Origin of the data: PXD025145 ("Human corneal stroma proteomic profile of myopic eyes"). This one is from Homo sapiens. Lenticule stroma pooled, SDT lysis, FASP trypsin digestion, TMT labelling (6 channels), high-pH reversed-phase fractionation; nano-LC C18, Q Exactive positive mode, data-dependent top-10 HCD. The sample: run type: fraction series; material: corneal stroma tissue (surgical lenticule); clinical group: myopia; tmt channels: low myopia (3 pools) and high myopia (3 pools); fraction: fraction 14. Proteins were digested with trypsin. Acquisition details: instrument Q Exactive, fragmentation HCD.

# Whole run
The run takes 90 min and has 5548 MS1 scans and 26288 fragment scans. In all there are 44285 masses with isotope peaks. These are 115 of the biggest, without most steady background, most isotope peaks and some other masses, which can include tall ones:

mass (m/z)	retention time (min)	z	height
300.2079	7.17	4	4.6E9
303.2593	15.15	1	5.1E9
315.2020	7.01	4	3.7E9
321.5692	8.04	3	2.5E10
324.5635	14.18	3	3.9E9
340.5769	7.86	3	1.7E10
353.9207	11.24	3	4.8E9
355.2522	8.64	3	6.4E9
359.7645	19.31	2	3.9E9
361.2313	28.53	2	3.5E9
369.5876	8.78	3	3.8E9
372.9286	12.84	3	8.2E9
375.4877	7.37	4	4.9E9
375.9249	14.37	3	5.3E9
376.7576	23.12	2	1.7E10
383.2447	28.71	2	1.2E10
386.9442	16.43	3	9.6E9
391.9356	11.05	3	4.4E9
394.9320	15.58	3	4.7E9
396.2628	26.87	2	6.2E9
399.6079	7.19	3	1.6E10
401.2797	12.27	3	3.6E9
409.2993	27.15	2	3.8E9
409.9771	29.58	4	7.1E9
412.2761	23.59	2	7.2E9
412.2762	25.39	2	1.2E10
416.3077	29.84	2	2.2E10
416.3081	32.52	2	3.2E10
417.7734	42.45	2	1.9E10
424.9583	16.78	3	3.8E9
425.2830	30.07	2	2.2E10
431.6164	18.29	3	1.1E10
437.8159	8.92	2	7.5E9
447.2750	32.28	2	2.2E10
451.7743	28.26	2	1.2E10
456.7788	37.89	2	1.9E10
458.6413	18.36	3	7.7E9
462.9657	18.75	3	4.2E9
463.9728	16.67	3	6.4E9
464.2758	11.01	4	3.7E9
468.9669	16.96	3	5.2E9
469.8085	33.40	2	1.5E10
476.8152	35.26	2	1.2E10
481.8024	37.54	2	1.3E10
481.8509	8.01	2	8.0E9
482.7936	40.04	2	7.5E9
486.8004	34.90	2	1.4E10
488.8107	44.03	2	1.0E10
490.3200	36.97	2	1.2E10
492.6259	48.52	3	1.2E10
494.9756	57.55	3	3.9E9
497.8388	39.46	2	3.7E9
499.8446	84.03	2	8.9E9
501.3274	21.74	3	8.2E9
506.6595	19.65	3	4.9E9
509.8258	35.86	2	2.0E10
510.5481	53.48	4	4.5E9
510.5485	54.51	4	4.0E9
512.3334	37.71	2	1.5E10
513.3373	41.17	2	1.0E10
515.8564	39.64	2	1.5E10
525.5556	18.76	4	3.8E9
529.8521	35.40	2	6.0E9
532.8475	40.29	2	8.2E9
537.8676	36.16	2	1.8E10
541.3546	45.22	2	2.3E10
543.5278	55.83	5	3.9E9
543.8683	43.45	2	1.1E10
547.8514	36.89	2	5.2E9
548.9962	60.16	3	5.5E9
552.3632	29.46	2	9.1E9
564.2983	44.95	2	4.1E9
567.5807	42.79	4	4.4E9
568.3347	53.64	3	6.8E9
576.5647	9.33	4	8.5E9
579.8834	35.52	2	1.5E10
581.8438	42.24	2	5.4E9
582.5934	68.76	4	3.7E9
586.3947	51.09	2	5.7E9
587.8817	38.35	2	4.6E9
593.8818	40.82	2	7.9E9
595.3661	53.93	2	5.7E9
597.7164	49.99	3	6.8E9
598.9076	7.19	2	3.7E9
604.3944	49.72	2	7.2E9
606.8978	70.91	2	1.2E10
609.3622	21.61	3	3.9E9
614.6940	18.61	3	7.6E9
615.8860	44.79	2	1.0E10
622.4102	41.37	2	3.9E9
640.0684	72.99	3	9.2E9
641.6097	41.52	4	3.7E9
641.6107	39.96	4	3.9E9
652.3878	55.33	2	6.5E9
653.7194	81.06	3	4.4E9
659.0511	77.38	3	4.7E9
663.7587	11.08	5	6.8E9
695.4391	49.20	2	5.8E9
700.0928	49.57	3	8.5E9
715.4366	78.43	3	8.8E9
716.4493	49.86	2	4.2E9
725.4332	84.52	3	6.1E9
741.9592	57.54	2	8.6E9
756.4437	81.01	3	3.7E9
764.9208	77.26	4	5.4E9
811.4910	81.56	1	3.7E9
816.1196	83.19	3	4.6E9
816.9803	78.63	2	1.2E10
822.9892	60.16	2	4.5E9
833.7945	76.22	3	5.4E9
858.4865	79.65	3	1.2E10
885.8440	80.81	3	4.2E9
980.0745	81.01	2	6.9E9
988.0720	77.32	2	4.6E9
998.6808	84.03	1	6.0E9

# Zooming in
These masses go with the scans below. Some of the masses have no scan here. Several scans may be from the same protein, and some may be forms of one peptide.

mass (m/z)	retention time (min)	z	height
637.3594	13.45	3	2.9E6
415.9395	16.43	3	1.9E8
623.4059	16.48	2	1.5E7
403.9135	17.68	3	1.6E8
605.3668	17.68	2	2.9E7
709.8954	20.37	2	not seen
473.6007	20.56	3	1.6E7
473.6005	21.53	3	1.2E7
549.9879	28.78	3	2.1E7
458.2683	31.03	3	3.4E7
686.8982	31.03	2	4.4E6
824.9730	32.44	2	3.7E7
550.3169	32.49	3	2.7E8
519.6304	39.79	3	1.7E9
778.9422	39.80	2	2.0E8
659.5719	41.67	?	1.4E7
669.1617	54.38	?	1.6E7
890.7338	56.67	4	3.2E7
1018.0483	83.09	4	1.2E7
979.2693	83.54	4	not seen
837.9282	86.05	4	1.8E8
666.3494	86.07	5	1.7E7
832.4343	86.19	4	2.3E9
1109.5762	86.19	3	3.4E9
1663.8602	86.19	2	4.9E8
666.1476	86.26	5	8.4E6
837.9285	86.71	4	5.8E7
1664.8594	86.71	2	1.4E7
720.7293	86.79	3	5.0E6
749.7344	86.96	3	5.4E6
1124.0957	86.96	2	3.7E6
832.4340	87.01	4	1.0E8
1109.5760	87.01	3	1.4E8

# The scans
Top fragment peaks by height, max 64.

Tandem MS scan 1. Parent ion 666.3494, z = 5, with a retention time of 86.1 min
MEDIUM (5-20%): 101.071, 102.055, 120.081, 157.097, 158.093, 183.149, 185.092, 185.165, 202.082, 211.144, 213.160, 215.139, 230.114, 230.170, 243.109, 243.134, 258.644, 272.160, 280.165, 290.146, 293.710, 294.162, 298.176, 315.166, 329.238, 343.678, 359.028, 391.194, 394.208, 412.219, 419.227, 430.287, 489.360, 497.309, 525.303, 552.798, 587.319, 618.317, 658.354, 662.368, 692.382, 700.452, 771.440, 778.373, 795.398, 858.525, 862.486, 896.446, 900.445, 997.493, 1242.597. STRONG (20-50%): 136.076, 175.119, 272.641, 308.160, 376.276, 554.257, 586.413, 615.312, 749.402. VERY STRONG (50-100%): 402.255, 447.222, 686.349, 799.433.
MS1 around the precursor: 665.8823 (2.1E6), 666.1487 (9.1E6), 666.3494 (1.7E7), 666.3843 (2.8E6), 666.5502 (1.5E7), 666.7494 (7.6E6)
Annotated peaks:
* 175.119 = y1 +R
* 290.146 = y2 +D
* 391.194 = y3 +T
* 554.257 = y4 +Y
* 795.398 = y6 +QL
* 896.446 = y7 +T
* 997.493 = y8 +T
* 1242.597 = y11 +GST
* 447.222 = b2 +[TMT6plex]-GC[Carbamidomethyl]
* 615.312 = b4 +PA
* 686.349 = b5 +A
* 799.433 = b6 +L
* 158.093 = y1-17
* 778.373 = y6-17
* 419.227 = a2
* 587.319 = a4
* 658.354 = a5
* 771.440 = a6
* 157.097 = int. GV
* 183.149 = int. LP-28
* 202.082 = int. SN
* 211.144 = int. LP
* 215.139 = int. TL
* 230.114 = int. TQ
* 272.160 = int. TLG
* 280.165 = int. PLS-18
* 298.176 = int. PLS
* 315.166 = int. LSN
* 412.219 = int. PLSN
* 525.303 = int. PLSNL
* 101.071 = imm. Q
* 102.055 = imm. E
* 136.076 = imm. Y
* 230.170 = whole tag
Suggested sequence: [TMT6plex]-GC[Carbamidomethyl]PAALPLSNLYETLGVVGSTTTQLYTDR at M+1
P(correct): 0.90
Other possibilities: -

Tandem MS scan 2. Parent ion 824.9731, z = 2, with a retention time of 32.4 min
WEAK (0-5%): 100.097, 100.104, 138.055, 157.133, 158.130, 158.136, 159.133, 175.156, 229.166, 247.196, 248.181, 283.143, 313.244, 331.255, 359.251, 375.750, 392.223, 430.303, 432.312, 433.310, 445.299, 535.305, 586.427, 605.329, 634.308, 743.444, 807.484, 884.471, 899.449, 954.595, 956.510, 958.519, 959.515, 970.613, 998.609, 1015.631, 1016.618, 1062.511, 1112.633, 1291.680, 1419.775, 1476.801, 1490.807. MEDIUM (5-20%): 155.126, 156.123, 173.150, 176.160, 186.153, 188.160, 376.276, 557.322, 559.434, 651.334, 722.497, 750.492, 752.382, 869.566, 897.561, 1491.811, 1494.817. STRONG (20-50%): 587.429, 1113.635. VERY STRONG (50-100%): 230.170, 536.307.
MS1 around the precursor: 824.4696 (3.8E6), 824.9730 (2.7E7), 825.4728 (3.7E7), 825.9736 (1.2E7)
Annotated peaks:
* 376.276 = y1 +K[TMT6plex]
* 536.307 = y2 +C[Carbamidomethyl]
* 651.334 = y3 +N[Deamidated]
* 752.382 = y4 +T
* 899.449 = y5 +F
* 1062.511 = y6 +Y
* 587.429 = b1 +[TMT6plex]-K[TMT6plex]
* 750.492 = b2 +Y
* 897.561 = b3 +F
* 998.609 = b4 +T
* 1113.635 = b5 +N[Deamidated]
* 557.322 = b5^2
* 359.251 = y1-17
* 634.308 = y3-17
* 559.434 = a1
* 722.497 = a2
* 869.566 = a3
* 970.613 = a4
* 230.170 = whole tag
Suggested sequence: [TMT6plex]-K[TMT6plex]YFTN[Deamidated]C[Carbamidomethyl]K[TMT6plex]
P(correct): 0.99
Other possibilities: -

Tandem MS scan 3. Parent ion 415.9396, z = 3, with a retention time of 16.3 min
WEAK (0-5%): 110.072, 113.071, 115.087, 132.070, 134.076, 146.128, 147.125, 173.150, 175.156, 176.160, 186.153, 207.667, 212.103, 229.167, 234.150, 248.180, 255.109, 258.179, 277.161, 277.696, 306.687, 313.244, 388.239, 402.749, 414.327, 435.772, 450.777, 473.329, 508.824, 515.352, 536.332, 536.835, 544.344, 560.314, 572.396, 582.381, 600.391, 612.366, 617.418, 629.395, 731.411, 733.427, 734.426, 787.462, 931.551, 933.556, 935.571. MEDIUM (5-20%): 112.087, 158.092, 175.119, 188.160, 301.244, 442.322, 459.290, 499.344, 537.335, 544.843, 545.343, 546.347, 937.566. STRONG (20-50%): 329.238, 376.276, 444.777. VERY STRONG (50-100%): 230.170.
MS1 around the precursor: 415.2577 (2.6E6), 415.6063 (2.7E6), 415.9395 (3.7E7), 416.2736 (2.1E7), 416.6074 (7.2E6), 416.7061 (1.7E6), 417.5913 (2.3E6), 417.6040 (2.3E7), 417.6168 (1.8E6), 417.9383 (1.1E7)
Annotated peaks:
* 376.276 = y1 +K[TMT6plex]
* 402.749 = y5^2
* 459.290 = y6^2 +I
* 329.238 = b1 +[TMT6plex]-V
* 442.322 = b2 +I
* 499.344 = b3 +G
* 600.391 = b4 +T
* 435.772 = b6^2 +NR
* 515.352 = y2-17
* 258.179 = y2-17^2
* 629.395 = y3-17
* 787.462 = y5-17
* 450.777 = y6-17^2
* 582.381 = b4-18
* 301.244 = a1
* 414.327 = a2
* 572.396 = a4
* 112.087 = imm. R-17
* 230.170 = whole tag
Suggested sequence: [TMT6plex]-VIGTNRK[TMT6plex]
P(correct): 0.98
Other possibilities: -

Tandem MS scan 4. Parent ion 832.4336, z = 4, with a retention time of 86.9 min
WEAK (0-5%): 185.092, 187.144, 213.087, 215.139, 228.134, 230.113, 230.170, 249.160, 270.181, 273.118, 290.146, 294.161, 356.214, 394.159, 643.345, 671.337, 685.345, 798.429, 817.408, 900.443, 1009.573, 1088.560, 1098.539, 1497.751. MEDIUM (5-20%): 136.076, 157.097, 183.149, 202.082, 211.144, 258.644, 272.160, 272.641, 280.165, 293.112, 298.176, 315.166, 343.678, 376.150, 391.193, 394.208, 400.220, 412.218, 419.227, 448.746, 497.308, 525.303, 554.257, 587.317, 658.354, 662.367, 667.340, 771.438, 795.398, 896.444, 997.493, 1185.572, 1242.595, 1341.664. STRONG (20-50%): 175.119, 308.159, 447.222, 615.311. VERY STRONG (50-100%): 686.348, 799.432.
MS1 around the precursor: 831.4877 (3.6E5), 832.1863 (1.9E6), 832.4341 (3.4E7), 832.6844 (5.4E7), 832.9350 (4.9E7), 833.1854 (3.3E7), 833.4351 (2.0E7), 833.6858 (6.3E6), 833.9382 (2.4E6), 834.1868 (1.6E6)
Annotated peaks:
* 175.119 = y1 +R
* 290.146 = y2 +D
* 391.193 = y3 +T
* 554.257 = y4 +Y
* 667.340 = y5 +L
* 795.398 = y6 +Q
* 896.444 = y7 +T
* 997.493 = y8 +T
* 1098.539 = y9 +T
* 1185.572 = y10 +S
* 1242.595 = y11 +G
* 1341.664 = y12 +V
* 671.337 = y12^2
* 1497.751 = y14 +GV
* 447.222 = b2 +[TMT6plex]-GC[Carbamidomethyl]
* 615.311 = b4 +PA
* 686.348 = b5 +A
* 799.432 = b6 +L
* 1009.573 = b8 +PL
* 273.118 = y2-17
* 419.227 = a2
* 587.317 = a4
* 658.354 = a5
* 771.438 = a6
* 157.097 = int. GV
* 183.149 = int. LP-28
* 187.144 = int. TL-28
* 202.082 = int. SN
* 211.144 = int. LP
* 215.139 = int. TL
* 228.134 = int. NL
* 230.113 = int. TQ
* 270.181 = int. LGV
* 272.160 = int. TLG
* 280.165 = int. PLS-18
* 293.112 = int. YE
* 298.176 = int. PLS
* 315.166 = int. LSN
* 376.150 = int. YET-18
* 394.159 = int. YET
* 412.218 = int. PLSN
* 525.303 = int. PLSNL
* 136.076 = imm. Y
* 230.170 = whole tag
Suggested sequence: [TMT6plex]-GC[Carbamidomethyl]PAALPLSNLYETLGVVGSTTTQLYTDR
P(correct): 0.99
Other possibilities: -

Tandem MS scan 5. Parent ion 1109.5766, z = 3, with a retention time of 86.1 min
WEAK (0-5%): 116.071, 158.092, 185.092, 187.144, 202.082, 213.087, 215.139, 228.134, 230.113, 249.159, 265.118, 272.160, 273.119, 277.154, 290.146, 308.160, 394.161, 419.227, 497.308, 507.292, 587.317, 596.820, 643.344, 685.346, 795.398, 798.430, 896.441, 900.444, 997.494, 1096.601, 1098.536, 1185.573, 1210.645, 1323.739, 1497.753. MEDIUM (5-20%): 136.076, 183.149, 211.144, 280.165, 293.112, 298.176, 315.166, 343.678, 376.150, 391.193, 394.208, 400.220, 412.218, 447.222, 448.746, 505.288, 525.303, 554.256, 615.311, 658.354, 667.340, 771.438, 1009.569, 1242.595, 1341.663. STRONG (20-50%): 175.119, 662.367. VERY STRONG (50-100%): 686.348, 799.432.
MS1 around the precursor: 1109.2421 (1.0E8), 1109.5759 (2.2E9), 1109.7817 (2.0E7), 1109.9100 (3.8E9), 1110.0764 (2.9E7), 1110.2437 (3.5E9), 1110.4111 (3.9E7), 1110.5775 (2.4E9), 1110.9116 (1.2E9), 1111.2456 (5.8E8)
Same neutral mass as scan 4, in a different charge state. Recurring here: that scan's y6, y7, y8, y9, y10, y11, y12 and y14.
Annotated peaks:
* 175.119 = y1 +R
* 290.146 = y2 +D
* 391.193 = y3 +T
* 554.256 = y4 +Y
* 667.340 = y5 +L
* 795.398 = y6 +Q
* 896.441 = y7 +T
* 997.494 = y8 +T
* 1098.536 = y9 +T
* 1185.573 = y10 +S
* 1242.595 = y11 +G
* 1341.663 = y12 +V
* 1497.753 = y14 +GV
* 447.222 = b2 +[TMT6plex]-GC[Carbamidomethyl]
* 615.311 = b4 +PA
* 686.348 = b5 +A
* 799.432 = b6 +L
* 1009.569 = b8 +PL
* 1096.601 = b9 +S
* 1210.645 = b10 +N
* 1323.739 = b11 +L
* 158.092 = y1-17
* 273.119 = y2-17
* 419.227 = a2
* 587.317 = a4
* 658.354 = a5
* 771.438 = a6
* 183.149 = int. LP-28
* 187.144 = int. TL-28
* 202.082 = int. SN
* 211.144 = int. LP
* 215.139 = int. TL
* 228.134 = int. NL
* 230.113 = int. TQ
* 249.159 = int. LY-28
* 265.118 = int. YT
* 272.160 = int. TLG
* 277.154 = int. LY
* 280.165 = int. PLS-18
* 293.112 = int. YE
* 298.176 = int. PLS
* 315.166 = int. LSN
* 376.150 = int. YET-18
* 394.161 = int. YET
* 412.218 = int. PLSN
* 525.303 = int. PLSNL
* 136.076 = imm. Y
Suggested sequence: [TMT6plex]-GC[Carbamidomethyl]PAALPLSNLYETLGVVGSTTTQLYTDR
P(correct): 0.99
Other possibilities: -

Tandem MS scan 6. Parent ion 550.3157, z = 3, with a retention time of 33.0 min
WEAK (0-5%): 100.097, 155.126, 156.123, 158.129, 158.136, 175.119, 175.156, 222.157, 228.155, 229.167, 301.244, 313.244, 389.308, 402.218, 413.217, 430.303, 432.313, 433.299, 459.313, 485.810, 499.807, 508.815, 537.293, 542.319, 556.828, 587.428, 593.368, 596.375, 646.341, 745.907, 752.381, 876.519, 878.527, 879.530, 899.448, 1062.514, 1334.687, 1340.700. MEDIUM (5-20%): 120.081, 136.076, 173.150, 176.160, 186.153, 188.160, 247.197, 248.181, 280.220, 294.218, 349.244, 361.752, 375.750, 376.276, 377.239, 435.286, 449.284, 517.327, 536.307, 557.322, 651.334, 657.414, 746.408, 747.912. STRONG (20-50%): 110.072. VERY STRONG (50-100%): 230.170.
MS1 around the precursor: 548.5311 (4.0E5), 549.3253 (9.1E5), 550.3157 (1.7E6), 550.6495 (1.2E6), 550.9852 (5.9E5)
Same neutral mass as scan 2, at another charge. Shared peaks include that scan's b1, b5^2, y1, y2, y3, y4, y5 and y6.
Annotated peaks:
* 376.276 = y1 +K[TMT6plex]
* 536.307 = y2 +C[Carbamidomethyl]
* 651.334 = y3 +N[Deamidated]
* 752.381 = y4 +T
* 899.448 = y5 +F
* 1062.514 = y6 +Y
* 587.428 = b1 +[TMT6plex]-K[TMT6plex]
* 294.218 = b1^2
* 375.750 = b2^2 +Y
* 449.284 = b3^2 +F
* 499.807 = b4^2 +T
* 557.322 = b5^2 +N[Deamidated]
* 120.081 = imm. F
* 136.076 = imm. Y
* 230.170 = whole tag
Suggested sequence: [TMT6plex]-K[TMT6plex]YFTN[Deamidated]C[Carbamidomethyl]K[TMT6plex]
P(correct): 0.99
Other possibilities: -

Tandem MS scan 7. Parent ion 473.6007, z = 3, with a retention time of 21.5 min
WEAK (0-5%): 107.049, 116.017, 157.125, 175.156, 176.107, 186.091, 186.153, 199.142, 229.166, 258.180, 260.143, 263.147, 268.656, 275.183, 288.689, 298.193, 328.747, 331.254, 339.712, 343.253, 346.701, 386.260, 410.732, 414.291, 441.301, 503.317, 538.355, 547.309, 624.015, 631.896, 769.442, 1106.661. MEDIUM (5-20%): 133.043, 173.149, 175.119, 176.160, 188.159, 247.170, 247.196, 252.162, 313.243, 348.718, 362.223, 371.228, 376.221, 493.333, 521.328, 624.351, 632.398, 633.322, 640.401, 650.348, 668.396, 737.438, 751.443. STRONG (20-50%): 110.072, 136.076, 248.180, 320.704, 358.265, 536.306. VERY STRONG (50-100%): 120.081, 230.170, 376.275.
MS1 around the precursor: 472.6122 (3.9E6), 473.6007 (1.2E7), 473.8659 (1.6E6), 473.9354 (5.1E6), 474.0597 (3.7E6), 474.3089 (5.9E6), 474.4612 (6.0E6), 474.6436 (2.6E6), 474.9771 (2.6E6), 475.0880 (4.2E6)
Annotated peaks:
* 376.275 = y1 +K[TMT6plex]
* 536.306 = y2 +C[Carbamidomethyl]
* 268.656 = y2^2
* 650.348 = y3 +N
* 358.265 = b1 +[TMT6plex]-K
* 521.328 = b2 +Y
* 668.396 = b3 +F
* 769.442 = b4 +T
* 260.143 = y2-17^2
* 633.322 = y3-17
* 503.317 = b2-18
* 252.162 = b2-18^2
* 376.221 = b4-18^2
* 493.333 = a2
* 640.401 = a3
* 120.081 = imm. F
* 133.043 = imm. C(cam)
* 136.076 = imm. Y
* 230.170 = whole tag
Suggested sequence: [TMT6plex]-KYFTNC[Carbamidomethyl]K[TMT6plex]
P(correct): 0.50
Other possibilities: K[TMT6plex]YFTNC[Carbamidomethyl]K[TMT6plex] [0.20]

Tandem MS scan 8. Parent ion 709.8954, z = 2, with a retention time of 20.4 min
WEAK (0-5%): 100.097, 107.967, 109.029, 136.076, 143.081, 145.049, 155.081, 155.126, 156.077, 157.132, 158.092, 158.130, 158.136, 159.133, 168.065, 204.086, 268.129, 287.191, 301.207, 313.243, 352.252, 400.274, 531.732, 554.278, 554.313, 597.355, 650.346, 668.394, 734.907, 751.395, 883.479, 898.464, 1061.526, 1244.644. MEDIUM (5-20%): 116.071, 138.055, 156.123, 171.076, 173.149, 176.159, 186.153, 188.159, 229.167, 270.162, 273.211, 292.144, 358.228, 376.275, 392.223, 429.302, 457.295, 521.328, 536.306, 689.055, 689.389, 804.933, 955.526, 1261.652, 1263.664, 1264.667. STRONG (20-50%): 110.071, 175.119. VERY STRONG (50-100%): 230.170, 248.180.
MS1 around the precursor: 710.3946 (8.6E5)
Relative to scan 2, this peptide measures about 230.16 Da lighter. The peaks in common include that scan's y1 and y2. Shifted by that mass: scan 2's b5 to 883.479.
Annotated peaks:
* 376.275 = y1 +K[TMT6plex]
* 536.306 = y2 +C[Carbamidomethyl]
* 650.346 = y3 +N
* 751.395 = y4 +T
* 898.464 = y5 +F
* 1061.526 = y6 +Y
* 521.328 = b2 +K[TMT6plex]Y
* 668.394 = b3 +F
* 883.479 = b5 +TN
* 136.076 = imm. Y
* 230.170 = whole tag
Suggested sequence: K[TMT6plex]YFTNC[Carbamidomethyl]K[TMT6plex]
P(correct): 0.85
Other possibilities: -

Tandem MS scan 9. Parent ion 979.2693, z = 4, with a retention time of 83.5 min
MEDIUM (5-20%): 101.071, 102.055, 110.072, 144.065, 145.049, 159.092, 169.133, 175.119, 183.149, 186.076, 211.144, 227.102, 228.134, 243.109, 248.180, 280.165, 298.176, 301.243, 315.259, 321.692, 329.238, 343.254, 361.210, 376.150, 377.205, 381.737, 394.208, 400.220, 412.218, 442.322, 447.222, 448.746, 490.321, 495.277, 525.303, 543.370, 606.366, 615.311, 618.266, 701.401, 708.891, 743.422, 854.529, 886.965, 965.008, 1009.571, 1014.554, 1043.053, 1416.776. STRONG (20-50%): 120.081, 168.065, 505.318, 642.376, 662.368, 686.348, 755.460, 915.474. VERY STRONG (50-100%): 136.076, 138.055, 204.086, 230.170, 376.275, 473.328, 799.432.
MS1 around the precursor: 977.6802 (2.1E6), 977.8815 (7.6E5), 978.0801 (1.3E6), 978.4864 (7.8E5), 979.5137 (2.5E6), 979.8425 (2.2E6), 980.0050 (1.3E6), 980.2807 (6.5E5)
Against scan 5, this peptide measures about 587.34 Da heavier. Shared peaks include that scan's b2, b4, b5, b6 and b8.
Annotated peaks:
* 376.275 = y1 +K[TMT6plex]
* 505.318 = y2 +E
* 606.366 = y3 +T
* 381.737 = y4^2 +R
* 886.965 = y13^2
* 915.474 = y14^2 +G
* 965.008 = y15^2 +V
* 1043.053 = y17^2 +GV
* 447.222 = b2 +[TMT6plex]-GC[Carbamidomethyl]
* 615.311 = b4 +PA
* 686.348 = b5 +A
* 799.432 = b6 +L
* 1009.571 = b8 +PL
* 280.165 = int. PLS-18
* 298.176 = int. PLS
* 412.218 = int. PLSN
* 525.303 = int. PLSNL
* 101.071 = imm. Q
* 102.055 = imm. E
* 136.076 = imm. Y
* 230.170 = whole tag
Suggested sequence: [TMT6plex]-GC[Carbamidomethyl]PAALPLSNLYETLGVVGSTTTQLYTDRTEK[TMT6plex]
P(correct): 0.90
Other possibilities: -

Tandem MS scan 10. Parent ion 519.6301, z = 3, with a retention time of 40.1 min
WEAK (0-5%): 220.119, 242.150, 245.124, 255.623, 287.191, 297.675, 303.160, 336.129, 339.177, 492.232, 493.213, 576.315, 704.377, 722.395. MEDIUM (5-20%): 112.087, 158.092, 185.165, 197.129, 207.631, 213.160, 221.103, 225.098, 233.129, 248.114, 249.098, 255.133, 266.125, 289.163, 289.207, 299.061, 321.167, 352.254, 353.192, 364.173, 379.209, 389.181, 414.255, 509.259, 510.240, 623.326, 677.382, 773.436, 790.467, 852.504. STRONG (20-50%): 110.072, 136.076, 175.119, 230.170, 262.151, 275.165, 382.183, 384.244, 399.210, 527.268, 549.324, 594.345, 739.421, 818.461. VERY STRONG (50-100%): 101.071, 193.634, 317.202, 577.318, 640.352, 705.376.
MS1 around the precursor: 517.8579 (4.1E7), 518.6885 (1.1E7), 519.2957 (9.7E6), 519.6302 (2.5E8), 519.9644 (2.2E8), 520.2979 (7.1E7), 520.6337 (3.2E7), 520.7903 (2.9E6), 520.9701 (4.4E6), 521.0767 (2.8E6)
Annotated peaks:
* 175.119 = y1 +R
* 262.151 = y2 +S
* 399.210 = y3 +H
* 527.268 = y4 +Q
* 640.352 = y5 +L
* 739.421 = y6 +V
* 852.504 = y7 +L
* 317.202 = b1 +[TMT6plex]-S
* 414.255 = b2 +P
* 577.318 = b3 +Y
* 705.376 = b4 +Q
* 818.461 = b5 +L
* 158.092 = y1-17
* 245.124 = y2-17
* 382.183 = y3-17
* 509.259 = y4-18
* 510.240 = y4-17
* 255.133 = y4-18^2
* 255.623 = y4-17^2
* 623.326 = y5-17
* 722.395 = y6-17
* 289.207 = a1
* 549.324 = a3
* 677.382 = a4
* 790.467 = a5
* 185.165 = int. LV-28
* 213.160 = int. LV
* 225.098 = int. HS
* 242.150 = int. QL
* 266.125 = int. QH
* 379.209 = int. LQH
* 389.181 = int. PYQ
* 101.071 = imm. Q
* 110.072 = imm. H
* 112.087 = imm. R-17
* 136.076 = imm. Y
* 230.170 = whole tag
Suggested sequence: [TMT6plex]-SPYQLVLQHSR
P(correct): 0.99
Other possibilities: -

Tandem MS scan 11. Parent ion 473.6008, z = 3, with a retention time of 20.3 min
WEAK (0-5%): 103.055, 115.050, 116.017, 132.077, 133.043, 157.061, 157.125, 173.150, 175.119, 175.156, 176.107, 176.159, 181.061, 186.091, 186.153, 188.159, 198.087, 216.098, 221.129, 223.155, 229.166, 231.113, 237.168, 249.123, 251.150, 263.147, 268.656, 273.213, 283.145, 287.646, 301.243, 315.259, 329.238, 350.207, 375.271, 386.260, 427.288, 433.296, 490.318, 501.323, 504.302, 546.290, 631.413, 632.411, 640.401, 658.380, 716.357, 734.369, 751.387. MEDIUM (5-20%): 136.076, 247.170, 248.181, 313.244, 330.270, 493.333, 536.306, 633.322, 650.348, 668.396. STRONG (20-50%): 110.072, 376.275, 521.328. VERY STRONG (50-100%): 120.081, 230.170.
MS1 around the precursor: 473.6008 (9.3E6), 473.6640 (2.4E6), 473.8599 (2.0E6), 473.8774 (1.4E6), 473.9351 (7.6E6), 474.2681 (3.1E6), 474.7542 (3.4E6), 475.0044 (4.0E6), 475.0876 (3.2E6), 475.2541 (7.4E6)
Annotated peaks:
* 376.275 = y1 +K[TMT6plex]
* 536.306 = y2 +C[Carbamidomethyl]
* 268.656 = y2^2
* 650.348 = y3 +N
* 521.328 = b2 +K[TMT6plex]Y
* 668.396 = b3 +F
* 633.322 = y3-17
* 734.369 = y4-17
* 504.302 = b2-17
* 330.270 = a1
* 493.333 = a2
* 640.401 = a3
* 198.087 = int. TN-18
* 216.098 = int. TN
* 221.129 = int. FT-28
* 231.113 = int. FT-18
* 249.123 = int. FT
* 120.081 = imm. F
* 133.043 = imm. C(cam)
* 136.076 = imm. Y
* 230.170 = whole tag
Suggested sequence: K[TMT6plex]YFTNC[Carbamidomethyl]K[TMT6plex]
P(correct): 0.45
Other possibilities: [TMT6plex]-KYFTNC[Carbamidomethyl]K[TMT6plex] [0.15]

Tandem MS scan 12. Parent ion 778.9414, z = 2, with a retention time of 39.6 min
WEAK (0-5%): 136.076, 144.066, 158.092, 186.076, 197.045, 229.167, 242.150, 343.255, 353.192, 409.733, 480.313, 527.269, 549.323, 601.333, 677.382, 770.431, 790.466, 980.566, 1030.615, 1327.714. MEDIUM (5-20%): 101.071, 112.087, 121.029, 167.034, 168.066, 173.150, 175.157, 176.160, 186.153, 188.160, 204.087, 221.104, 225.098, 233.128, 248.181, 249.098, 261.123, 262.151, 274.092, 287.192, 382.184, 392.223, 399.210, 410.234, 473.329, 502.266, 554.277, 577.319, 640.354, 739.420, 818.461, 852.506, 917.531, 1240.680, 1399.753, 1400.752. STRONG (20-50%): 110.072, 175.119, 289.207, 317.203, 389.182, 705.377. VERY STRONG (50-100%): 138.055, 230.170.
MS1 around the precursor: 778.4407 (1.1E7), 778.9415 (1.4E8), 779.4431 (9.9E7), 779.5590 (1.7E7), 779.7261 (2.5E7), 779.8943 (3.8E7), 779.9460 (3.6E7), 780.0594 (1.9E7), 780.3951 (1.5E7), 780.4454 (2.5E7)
Same neutral mass as scan 10, in a different charge state and at about the same time. Recurring here: that scan's b5, y1, y2, y3, y4, y5, y6 and y7.
Annotated peaks:
* 175.119 = y1 +R
* 262.151 = y2 +S
* 399.210 = y3 +H
* 527.269 = y4 +Q
* 640.354 = y5 +L
* 739.420 = y6 +V
* 852.506 = y7 +L
* 980.566 = y8 +Q
* 1240.680 = y10 +PY
* 317.203 = b1 +[TMT6plex]-S
* 577.319 = b3 +PY
* 705.377 = b4 +Q
* 818.461 = b5 +L
* 917.531 = b6 +V
* 1030.615 = b7 +L
* 158.092 = y1-17
* 382.184 = y3-17
* 289.207 = a1
* 549.323 = a3
* 677.382 = a4
* 790.466 = a5
* 770.431 = p-17^2
* 389.182 = int. PYQ
* 502.266 = int. PYQL
* 601.333 = int. PYQLV
* 101.071 = imm. Q
* 110.072 = imm. H
* 112.087 = imm. R-17
* 136.076 = imm. Y
* 230.170 = whole tag
Suggested sequence: [TMT6plex]-SPYQLVLQHSR
P(correct): 0.99
Other possibilities: -

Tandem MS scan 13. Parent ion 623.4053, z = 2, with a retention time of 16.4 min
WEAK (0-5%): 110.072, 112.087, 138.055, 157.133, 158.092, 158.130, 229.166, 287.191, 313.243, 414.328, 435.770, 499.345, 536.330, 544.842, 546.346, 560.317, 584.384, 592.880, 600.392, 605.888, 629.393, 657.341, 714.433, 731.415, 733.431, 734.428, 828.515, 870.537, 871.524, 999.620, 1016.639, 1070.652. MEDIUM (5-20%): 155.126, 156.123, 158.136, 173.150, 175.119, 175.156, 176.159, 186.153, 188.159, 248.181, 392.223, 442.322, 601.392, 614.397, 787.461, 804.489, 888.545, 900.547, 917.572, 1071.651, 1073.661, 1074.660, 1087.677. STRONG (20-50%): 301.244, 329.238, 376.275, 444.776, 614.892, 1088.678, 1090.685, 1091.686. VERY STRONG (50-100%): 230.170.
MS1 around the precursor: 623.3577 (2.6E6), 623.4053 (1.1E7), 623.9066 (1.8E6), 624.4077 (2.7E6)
The same neutral mass as scan 3, at another charge and at about the same time. Recurring here: that scan's b1, b2, b3, b4, b6^2 and y1.
Annotated peaks:
* 376.275 = y1 +K[TMT6plex]
* 804.489 = y5
* 917.572 = y6 +I
* 329.238 = b1 +[TMT6plex]-V
* 442.322 = b2 +I
* 499.345 = b3 +G
* 600.392 = b4 +T
* 714.433 = b5 +N
* 870.537 = b6 +R
* 435.770 = b6^2
* 629.393 = y3-17
* 787.461 = y5-17
* 900.547 = y6-17
* 301.244 = a1
* 414.328 = a2
* 614.397 = p-18^2
* 614.892 = p-17^2
* 112.087 = imm. R-17
* 230.170 = whole tag
Suggested sequence: [TMT6plex]-VIGTNRK[TMT6plex]
P(correct): 0.99
Other possibilities: -

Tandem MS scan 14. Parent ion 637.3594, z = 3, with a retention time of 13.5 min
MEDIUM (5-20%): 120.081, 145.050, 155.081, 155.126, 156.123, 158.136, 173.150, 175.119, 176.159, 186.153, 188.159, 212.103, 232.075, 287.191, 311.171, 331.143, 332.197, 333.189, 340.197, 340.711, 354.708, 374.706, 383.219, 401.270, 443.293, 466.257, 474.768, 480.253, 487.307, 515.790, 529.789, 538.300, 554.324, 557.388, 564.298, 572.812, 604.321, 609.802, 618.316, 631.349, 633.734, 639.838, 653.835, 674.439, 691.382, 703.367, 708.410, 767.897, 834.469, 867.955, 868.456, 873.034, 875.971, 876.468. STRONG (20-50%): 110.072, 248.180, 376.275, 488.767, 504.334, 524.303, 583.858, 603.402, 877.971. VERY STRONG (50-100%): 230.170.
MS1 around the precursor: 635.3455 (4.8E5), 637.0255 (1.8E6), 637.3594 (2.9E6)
Annotated peaks:
* 376.275 = y1 +K[TMT6plex]
* 504.334 = y2 +Q
* 603.402 = y3 +V
* 674.439 = y4 +A
* 834.469 = y5 +C[Carbamidomethyl]
* 287.191 = b1 +[TMT6plex]-G
* 443.293 = b2 +R
* 708.410 = b4 +QH
* 354.708 = b4^2
* 383.219 = b5^2 +G
* 488.767 = b7^2 +PN
* 538.300 = b8^2 +V
* 618.316 = b9^2 +C[Carbamidomethyl]
* 653.835 = b10^2 +A
* 703.367 = b11^2 +V
* 487.307 = y2-17
* 554.324 = b3-17
* 691.382 = b4-17
* 374.706 = b5-17^2
* 480.253 = b7-17^2
* 529.789 = b8-17^2
* 609.802 = b9-17^2
* 631.349 = p-17^3
* 155.081 = int. GP
* 212.103 = int. PN
* 232.075 = int. C[Carbamidomethyl]A
* 311.171 = int. PNV
* 331.143 = int. VC[Carbamidomethyl]A
* 110.072 = imm. H
* 230.170 = whole tag
Suggested sequence: [TMT6plex]-GRQHGPNVC[Carbamidomethyl]AVQK[TMT6plex] at M+1
P(correct): 0.99
Other possibilities: -

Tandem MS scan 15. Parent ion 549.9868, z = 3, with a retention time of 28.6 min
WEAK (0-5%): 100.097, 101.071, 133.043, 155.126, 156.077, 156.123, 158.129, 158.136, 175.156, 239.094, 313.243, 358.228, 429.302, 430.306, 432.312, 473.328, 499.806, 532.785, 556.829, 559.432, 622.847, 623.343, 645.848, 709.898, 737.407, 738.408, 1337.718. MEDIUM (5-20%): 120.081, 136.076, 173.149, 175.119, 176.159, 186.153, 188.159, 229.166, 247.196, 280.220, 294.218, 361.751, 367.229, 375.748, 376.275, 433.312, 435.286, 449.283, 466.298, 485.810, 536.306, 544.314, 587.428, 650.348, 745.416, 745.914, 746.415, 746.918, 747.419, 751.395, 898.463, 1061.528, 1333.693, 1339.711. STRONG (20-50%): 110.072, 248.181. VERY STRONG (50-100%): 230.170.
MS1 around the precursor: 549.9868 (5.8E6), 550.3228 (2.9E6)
Relative to scan 8, the neutral mass is about 229.16 Da heavier. Recurring here: that scan's y1, y2, y3, y4, y5 and y6.
Annotated peaks:
* 376.275 = y1 +K[TMT6plex]
* 536.306 = y2 +C[Carbamidomethyl]
* 650.348 = y3 +N
* 751.395 = y4 +T
* 898.463 = y5 +F
* 1061.528 = y6 +Y
* 587.428 = b1 +[TMT6plex]-K[TMT6plex]
* 294.218 = b1^2
* 375.748 = b2^2 +Y
* 449.283 = b3^2 +F
* 499.806 = b4^2 +T
* 556.829 = b5^2 +N
* 559.432 = a1
* 544.314 = p-17^3
* 120.081 = imm. F
* 133.043 = imm. C(cam)
* 136.076 = imm. Y
* 230.170 = whole tag
Suggested sequence: [TMT6plex]-K[TMT6plex]YFTNC[Carbamidomethyl]K[TMT6plex]
P(correct): 0.99
Other possibilities: -

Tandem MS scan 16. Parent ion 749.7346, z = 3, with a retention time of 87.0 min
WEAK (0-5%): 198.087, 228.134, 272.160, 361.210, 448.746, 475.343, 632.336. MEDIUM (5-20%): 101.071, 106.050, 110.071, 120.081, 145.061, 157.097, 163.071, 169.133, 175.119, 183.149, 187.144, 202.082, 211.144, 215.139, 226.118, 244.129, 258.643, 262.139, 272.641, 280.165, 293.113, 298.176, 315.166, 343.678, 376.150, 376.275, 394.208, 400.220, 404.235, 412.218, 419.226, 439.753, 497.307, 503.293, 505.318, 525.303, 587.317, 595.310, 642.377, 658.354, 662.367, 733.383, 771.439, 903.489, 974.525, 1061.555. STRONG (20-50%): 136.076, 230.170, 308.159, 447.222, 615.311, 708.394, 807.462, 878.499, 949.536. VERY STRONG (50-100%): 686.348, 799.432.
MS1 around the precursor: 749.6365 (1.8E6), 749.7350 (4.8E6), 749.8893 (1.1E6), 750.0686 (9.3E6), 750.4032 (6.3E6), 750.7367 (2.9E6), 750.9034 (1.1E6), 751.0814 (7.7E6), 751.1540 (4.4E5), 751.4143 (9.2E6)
Against scan 4, this peptide measures about 1079.52 Da lighter. The peaks in common include that scan's b2, b4, b5 and b6. Moved by the same mass: that scan's y10 to 106.050 (y1 here), y11 to 163.071 (y2 here), y12 to 262.139 (y3 here).
Annotated peaks:
* 106.050 = y1 +S
* 163.071 = y2 +G
* 262.139 = y3 +V
* 361.210 = y4 +V
* 447.222 = b2 +[TMT6plex]-GC[Carbamidomethyl]
* 615.311 = b4 +PA
* 686.348 = b5 +A
* 799.432 = b6 +L
* 145.061 = y2-18
* 244.129 = y3-18
* 400.220 = y5-18
* 419.226 = a2
* 587.317 = a4
* 658.354 = a5
* 771.439 = a6
* 272.160 = int. TLG
* 280.165 = int. PLS-18
* 298.176 = int. PLS
* 315.166 = int. LSN
* 412.218 = int. PLSN
* 525.303 = int. PLSNL
* 136.076 = imm. Y
* 230.170 = whole tag
Suggested sequence: [TMT6plex]-GC[Carbamidomethyl]PAALPLSNLYETLGVVGS
P(correct): 0.90
Other possibilities: -

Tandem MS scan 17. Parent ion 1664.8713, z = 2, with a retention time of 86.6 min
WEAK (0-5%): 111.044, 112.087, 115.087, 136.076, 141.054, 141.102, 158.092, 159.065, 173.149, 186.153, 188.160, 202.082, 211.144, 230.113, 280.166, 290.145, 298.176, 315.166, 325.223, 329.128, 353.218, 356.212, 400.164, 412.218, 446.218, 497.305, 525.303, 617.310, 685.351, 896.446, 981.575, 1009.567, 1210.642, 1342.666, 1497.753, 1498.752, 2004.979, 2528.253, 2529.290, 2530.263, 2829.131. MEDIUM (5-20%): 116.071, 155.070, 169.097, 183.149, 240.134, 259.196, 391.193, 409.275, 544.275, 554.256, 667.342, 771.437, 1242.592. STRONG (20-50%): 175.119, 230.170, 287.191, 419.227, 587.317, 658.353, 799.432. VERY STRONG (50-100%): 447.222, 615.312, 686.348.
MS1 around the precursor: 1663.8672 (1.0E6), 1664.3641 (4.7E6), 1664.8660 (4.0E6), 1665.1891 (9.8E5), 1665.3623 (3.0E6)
Annotated peaks:
* 175.119 = y1 +R
* 290.145 = y2 +D
* 391.193 = y3 +T
* 554.256 = y4 +Y
* 667.342 = y5 +L
* 896.446 = y7 +TQ
* 1242.592 = y11
* 1497.753 = y14 +GVV
* 287.191 = b1 +[TMT6plex]-G
* 447.222 = b2 +C[Carbamidomethyl]
* 544.275 = b3 +P
* 615.312 = b4 +A
* 686.348 = b5 +A
* 799.432 = b6 +L
* 1009.567 = b8 +PL
* 1210.642 = b10 +SN
* 158.092 = y1-17
* 259.196 = a1
* 419.227 = a2
* 587.317 = a4
* 658.353 = a5
* 771.437 = a6
* 981.575 = a8
* 141.102 = int. PA-28
* 169.097 = int. PA
* 183.149 = int. LP-28
* 202.082 = int. SN
* 211.144 = int. LP
* 230.113 = int. TQ
* 240.134 = int. PAA
* 280.166 = int. PLS-18
* 298.176 = int. PLS
* 315.166 = int. LSN
* 329.128 = int. C[Carbamidomethyl]PA
* 353.218 = int. PAAL
* 400.164 = int. C[Carbamidomethyl]PAA
* 412.218 = int. PLSN
* 525.303 = int. PLSNL
* 112.087 = imm. R-17
* 136.076 = imm. Y
* 230.170 = whole tag
* 1498.752 = y14 isotope
Suggested sequence: [TMT6plex]-GC[Carbamidomethyl]PAALPLSNLYETLGVVGSTTTQLYTDR at M+2
P(correct): 0.99
Other possibilities: -

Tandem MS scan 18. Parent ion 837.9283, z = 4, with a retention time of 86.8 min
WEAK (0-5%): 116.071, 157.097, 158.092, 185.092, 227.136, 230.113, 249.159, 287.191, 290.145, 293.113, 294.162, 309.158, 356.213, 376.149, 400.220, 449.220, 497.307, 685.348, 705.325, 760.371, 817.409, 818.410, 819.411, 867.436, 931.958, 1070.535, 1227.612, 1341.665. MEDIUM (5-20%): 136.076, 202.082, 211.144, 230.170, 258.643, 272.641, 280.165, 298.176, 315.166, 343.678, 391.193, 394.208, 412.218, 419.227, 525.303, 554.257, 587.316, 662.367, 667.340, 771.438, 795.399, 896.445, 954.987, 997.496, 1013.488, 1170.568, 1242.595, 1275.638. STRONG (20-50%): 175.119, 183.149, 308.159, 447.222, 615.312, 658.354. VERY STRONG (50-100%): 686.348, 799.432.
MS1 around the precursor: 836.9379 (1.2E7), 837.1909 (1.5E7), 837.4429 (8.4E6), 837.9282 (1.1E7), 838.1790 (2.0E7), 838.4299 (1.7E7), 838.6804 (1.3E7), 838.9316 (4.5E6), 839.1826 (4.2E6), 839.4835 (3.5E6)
Annotated peaks: nothing assigned
Suggested sequence: unknown

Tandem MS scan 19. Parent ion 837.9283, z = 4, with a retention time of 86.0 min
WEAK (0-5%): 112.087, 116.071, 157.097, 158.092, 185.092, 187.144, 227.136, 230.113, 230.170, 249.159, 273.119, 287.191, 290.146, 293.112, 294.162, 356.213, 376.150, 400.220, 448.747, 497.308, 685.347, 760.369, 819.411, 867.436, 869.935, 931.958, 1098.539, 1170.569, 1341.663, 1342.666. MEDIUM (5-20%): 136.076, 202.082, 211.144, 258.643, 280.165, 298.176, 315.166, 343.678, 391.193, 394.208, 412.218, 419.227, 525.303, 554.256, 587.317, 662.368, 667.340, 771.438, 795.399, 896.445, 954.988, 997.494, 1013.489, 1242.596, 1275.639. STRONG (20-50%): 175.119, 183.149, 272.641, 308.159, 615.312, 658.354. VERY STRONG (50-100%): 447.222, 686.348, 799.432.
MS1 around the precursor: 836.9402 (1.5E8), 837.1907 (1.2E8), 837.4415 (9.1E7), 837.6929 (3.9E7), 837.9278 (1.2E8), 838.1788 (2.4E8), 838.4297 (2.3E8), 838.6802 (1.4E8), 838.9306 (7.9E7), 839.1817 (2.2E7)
Annotated peaks: nothing assigned
Suggested sequence: no peptide assigned

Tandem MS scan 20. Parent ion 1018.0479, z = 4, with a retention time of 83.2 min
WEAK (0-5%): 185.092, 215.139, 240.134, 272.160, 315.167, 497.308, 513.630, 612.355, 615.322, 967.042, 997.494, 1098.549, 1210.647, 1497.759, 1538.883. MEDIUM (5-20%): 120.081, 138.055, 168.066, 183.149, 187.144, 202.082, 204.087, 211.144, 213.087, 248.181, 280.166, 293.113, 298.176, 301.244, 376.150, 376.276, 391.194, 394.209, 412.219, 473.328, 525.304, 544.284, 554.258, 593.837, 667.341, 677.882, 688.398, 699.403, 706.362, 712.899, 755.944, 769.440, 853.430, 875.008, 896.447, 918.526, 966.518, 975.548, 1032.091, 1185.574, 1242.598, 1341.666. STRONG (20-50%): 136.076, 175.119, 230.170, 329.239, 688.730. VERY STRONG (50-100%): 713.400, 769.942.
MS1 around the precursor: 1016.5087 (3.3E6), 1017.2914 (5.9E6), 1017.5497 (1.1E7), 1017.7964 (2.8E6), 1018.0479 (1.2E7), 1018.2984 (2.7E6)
Annotated peaks:
* 175.119 = y1 +R
* 391.194 = y3 +TD
* 554.258 = y4 +Y
* 667.341 = y5 +L
* 896.447 = y7 +TQ
* 997.494 = y8 +T
* 1098.549 = y9 +T
* 1185.574 = y10 +S
* 1242.598 = y11 +G
* 1341.666 = y12 +V
* 1497.759 = y14 +GV
* 329.239 = b1 +[TMT6plex]-V
* 612.355 = b4 +PGE
* 593.837 = b7^2 +K[TMT6plex]GC[Carbamidomethyl]
* 677.882 = b9^2 +PA
* 713.400 = b10^2 +A
* 1538.883 = b11 +L
* 769.942 = b11^2
* 875.008 = b13^2 +PL
* 918.526 = b14^2 +S
* 975.548 = b15^2 +N
* 1032.091 = b16^2 +L
* 967.042 = b15-17^2
* 301.244 = a1
* 183.149 = int. LP-28
* 187.144 = int. TL-28
* 202.082 = int. SN
* 211.144 = int. LP
* 215.139 = int. TL
* 240.134 = int. PAA
* 272.160 = int. TLG
* 280.166 = int. PLS-18
* 293.113 = int. YE
* 298.176 = int. PLS
* 315.167 = int. LSN
* 412.219 = int. PLSN
* 525.304 = int. PLSNL
* 136.076 = imm. Y
* 230.170 = whole tag
Suggested sequence: [TMT6plex]-VPGEK[TMT6plex]GC[Carbamidomethyl]PAALPLSNLYETLGVVGSTTTQLYTDR at M+3
P(correct): 0.99
Other possibilities: -

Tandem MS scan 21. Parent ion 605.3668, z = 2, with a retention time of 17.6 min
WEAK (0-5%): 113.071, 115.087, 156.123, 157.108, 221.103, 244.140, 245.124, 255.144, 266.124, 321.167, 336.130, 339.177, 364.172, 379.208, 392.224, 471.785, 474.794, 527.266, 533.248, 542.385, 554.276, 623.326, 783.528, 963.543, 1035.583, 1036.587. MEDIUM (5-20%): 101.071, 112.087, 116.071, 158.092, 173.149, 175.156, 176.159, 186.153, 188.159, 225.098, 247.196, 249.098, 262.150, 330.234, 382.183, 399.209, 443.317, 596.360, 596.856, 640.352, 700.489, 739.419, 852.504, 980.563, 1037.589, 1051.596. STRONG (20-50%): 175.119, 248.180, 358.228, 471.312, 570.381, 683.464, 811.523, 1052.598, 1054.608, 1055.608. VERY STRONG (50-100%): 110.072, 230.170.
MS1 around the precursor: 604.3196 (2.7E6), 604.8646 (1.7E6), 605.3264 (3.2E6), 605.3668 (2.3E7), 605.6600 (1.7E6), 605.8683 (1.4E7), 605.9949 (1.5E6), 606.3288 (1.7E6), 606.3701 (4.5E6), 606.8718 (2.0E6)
Relative to scan 12, this peptide measures about 347.15 Da lighter. The peaks in common include that scan's y1, y2, y3, y4, y5, y6 and y7. Moved by the same mass: scan 12's b4 to 358.228 (b1 here), b5 to 471.312 (b2 here), b6 to 570.381 (b3 here), b7 to 683.464 (b4 here).
Annotated peaks:
* 175.119 = y1 +R
* 262.150 = y2 +S
* 399.209 = y3 +H
* 527.266 = y4 +Q
* 640.352 = y5 +L
* 739.419 = y6 +V
* 852.504 = y7 +L
* 358.228 = b1 +[TMT6plex]-Q
* 471.312 = b2 +L
* 570.381 = b3 +V
* 683.464 = b4 +L
* 811.523 = b5 +Q
* 474.794 = b6^2 +H
* 157.108 = y1-18
* 158.092 = y1-17
* 244.140 = y2-18
* 245.124 = y2-17
* 382.183 = y3-17
* 623.326 = y5-17
* 330.234 = a1
* 443.317 = a2
* 542.385 = a3
* 783.528 = a5
* 596.360 = p-18^2
* 596.856 = p-17^2
* 225.098 = int. HS
* 266.124 = int. QH
* 379.208 = int. LQH
* 101.071 = imm. Q
* 110.072 = imm. H
* 112.087 = imm. R-17
* 230.170 = whole tag
Suggested sequence: [TMT6plex]-QLVLQHSR
P(correct): 0.99
Other possibilities: -

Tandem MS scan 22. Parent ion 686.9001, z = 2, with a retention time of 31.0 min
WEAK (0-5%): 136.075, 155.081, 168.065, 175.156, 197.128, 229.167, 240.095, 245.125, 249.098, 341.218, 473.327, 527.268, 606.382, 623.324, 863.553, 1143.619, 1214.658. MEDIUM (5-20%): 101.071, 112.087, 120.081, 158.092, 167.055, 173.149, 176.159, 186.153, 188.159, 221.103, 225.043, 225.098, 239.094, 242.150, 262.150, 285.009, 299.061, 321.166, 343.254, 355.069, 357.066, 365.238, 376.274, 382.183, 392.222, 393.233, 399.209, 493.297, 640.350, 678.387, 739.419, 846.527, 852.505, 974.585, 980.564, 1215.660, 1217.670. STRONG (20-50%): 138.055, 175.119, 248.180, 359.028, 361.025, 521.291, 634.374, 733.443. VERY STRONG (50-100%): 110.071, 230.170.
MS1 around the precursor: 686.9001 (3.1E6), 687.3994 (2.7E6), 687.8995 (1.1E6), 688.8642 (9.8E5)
Against scan 21, this peptide measures about 163.07 Da heavier. The peaks in common include that scan's y1, y2, y3, y4, y5, y6 and y7. Shifted by that mass: scan 21's b1 to 521.291 (b2 here), b2 to 634.374 (b3 here), b3 to 733.443 (b4 here), b4 to 846.527 (b5 here), b5 to 974.585 (b6 here).
Annotated peaks:
* 175.119 = y1 +R
* 262.150 = y2 +S
* 399.209 = y3 +H
* 527.268 = y4 +Q
* 640.350 = y5 +L
* 739.419 = y6 +V
* 852.505 = y7 +L
* 980.564 = y8 +Q
* 393.233 = b1 +[TMT6plex]-Y
* 521.291 = b2 +Q
* 634.374 = b3 +L
* 733.443 = b4 +V
* 846.527 = b5 +L
* 974.585 = b6 +Q
* 158.092 = y1-17
* 245.125 = y2-17
* 382.183 = y3-17
* 623.324 = y5-17
* 365.238 = a1
* 493.297 = a2
* 606.382 = a3
* 678.387 = p-17^2
* 225.098 = int. HS
* 242.150 = int. QL
* 341.218 = int. QLV
* 101.071 = imm. Q
* 110.071 = imm. H
* 112.087 = imm. R-17
* 136.075 = imm. Y
* 230.170 = whole tag
Suggested sequence: [TMT6plex]-YQLVLQHSR
P(correct): 0.99
Other possibilities: -

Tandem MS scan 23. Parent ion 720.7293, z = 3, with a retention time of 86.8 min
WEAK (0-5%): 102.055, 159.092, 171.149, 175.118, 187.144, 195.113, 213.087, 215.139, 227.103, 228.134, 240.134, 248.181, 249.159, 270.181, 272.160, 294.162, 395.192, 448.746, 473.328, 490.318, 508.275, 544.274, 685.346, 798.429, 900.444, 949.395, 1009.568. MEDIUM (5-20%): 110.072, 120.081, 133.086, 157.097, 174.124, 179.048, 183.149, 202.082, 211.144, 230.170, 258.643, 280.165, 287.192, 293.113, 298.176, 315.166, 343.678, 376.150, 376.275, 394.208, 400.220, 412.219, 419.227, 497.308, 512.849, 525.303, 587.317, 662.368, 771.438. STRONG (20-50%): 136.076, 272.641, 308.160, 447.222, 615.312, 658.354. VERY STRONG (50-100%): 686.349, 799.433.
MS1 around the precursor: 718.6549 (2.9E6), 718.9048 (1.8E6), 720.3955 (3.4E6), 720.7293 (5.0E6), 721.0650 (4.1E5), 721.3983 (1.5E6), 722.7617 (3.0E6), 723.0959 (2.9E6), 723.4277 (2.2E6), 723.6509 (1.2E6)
Compared with scan 16, the neutral mass is about 87.02 Da lighter. Shared peaks include that scan's b2, b4, b5 and b6.
Annotated peaks:
* 287.192 = b1 +[TMT6plex]-G
* 447.222 = b2 +C[Carbamidomethyl]
* 544.274 = b3 +P
* 615.312 = b4 +A
* 686.349 = b5 +A
* 799.433 = b6 +L
* 1009.568 = b8 +PL
* 157.097 = y2-18
* 419.227 = a2
* 587.317 = a4
* 658.354 = a5
* 771.438 = a6
* 183.149 = int. LP-28
* 187.144 = int. TL-28
* 202.082 = int. SN
* 211.144 = int. LP
* 215.139 = int. TL
* 228.134 = int. NL
* 240.134 = int. PAA
* 270.181 = int. LGV
* 272.160 = int. TLG
* 280.165 = int. PLS-18
* 293.113 = int. YE
* 298.176 = int. PLS
* 315.166 = int. LSN
* 412.219 = int. PLSN
* 525.303 = int. PLSNL
* 102.055 = imm. E
* 136.076 = imm. Y
* 230.170 = whole tag
Suggested sequence: [TMT6plex]-GC[Carbamidomethyl]PAALPLSNLYETLGVVG
P(correct): 0.80
Other possibilities: -

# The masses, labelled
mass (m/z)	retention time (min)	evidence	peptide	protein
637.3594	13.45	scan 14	[TMT6plex]-GRQHGPNVC[Carbamidomethyl]AVQK[TMT6plex] at M+1	TGFBI
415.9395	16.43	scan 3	[TMT6plex]-VIGTNRK[TMT6plex]	TGFBI
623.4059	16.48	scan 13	[TMT6plex]-VIGTNRK[TMT6plex]	TGFBI
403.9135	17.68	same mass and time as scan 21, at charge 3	[TMT6plex]-QLVLQHSR	TGFBI
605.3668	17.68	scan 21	[TMT6plex]-QLVLQHSR	TGFBI
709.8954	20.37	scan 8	K[TMT6plex]YFTNC[Carbamidomethyl]K[TMT6plex]	TGFBI
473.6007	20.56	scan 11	K[TMT6plex]YFTNC[Carbamidomethyl]K[TMT6plex] (only a guess)	TGFBI, if the peptide is right
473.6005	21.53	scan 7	[TMT6plex]-KYFTNC[Carbamidomethyl]K[TMT6plex] (uncertain)	TGFBI, if the peptide is right
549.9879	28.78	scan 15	[TMT6plex]-K[TMT6plex]YFTNC[Carbamidomethyl]K[TMT6plex]	TGFBI
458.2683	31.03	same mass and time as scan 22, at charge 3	[TMT6plex]-YQLVLQHSR	TGFBI
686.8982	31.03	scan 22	[TMT6plex]-YQLVLQHSR	TGFBI
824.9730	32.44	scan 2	[TMT6plex]-K[TMT6plex]YFTN[Deamidated]C[Carbamidomethyl]K[TMT6plex]	TGFBI
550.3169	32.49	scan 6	[TMT6plex]-K[TMT6plex]YFTN[Deamidated]C[Carbamidomethyl]K[TMT6plex]	TGFBI
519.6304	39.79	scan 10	[TMT6plex]-SPYQLVLQHSR	TGFBI
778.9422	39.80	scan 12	[TMT6plex]-SPYQLVLQHSR	TGFBI
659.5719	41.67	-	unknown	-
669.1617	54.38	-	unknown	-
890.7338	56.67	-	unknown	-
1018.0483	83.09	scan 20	[TMT6plex]-VPGEK[TMT6plex]GC[Carbamidomethyl]PAALPLSNLYETLGVVGSTTTQLYTDR at M+3	TGFBI
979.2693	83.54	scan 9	[TMT6plex]-GC[Carbamidomethyl]PAALPLSNLYETLGVVGSTTTQLYTDRTEK[TMT6plex]	TGFBI
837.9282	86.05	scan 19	unknown	-
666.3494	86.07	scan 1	[TMT6plex]-GC[Carbamidomethyl]PAALPLSNLYETLGVVGSTTTQLYTDR at M+1	TGFBI
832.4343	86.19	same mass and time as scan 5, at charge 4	[TMT6plex]-GC[Carbamidomethyl]PAALPLSNLYETLGVVGSTTTQLYTDR	TGFBI
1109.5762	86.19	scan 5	[TMT6plex]-GC[Carbamidomethyl]PAALPLSNLYETLGVVGSTTTQLYTDR	TGFBI
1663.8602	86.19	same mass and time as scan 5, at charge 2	[TMT6plex]-GC[Carbamidomethyl]PAALPLSNLYETLGVVGSTTTQLYTDR	TGFBI
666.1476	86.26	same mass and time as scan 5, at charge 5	[TMT6plex]-GC[Carbamidomethyl]PAALPLSNLYETLGVVGSTTTQLYTDR	TGFBI
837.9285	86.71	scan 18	unknown	-
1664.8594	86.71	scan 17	[TMT6plex]-GC[Carbamidomethyl]PAALPLSNLYETLGVVGSTTTQLYTDR at M+2	TGFBI
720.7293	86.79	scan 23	[TMT6plex]-GC[Carbamidomethyl]PAALPLSNLYETLGVVG (uncertain)	TGFBI, if the peptide is right
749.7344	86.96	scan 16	[TMT6plex]-GC[Carbamidomethyl]PAALPLSNLYETLGVVGS	TGFBI
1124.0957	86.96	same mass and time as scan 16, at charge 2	[TMT6plex]-GC[Carbamidomethyl]PAALPLSNLYETLGVVGS	TGFBI
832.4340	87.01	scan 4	[TMT6plex]-GC[Carbamidomethyl]PAALPLSNLYETLGVVGSTTTQLYTDR	TGFBI
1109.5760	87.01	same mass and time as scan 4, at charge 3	[TMT6plex]-GC[Carbamidomethyl]PAALPLSNLYETLGVVGSTTTQLYTDR	TGFBI

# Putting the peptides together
- Scans 1, 2, 3, 4, 5, 6, 8, 9, 10, 12, 13, 14, 15, 16, 17, 20, 21 and 22: 10 peptides of Transforming growth factor-beta-induced protein ig-h3 (TGFBI, Q15582). These scans cover residues 28-38, 41-66 and 91-127 of its 683 residues. Scans 7, 11 and 23 may belong here too.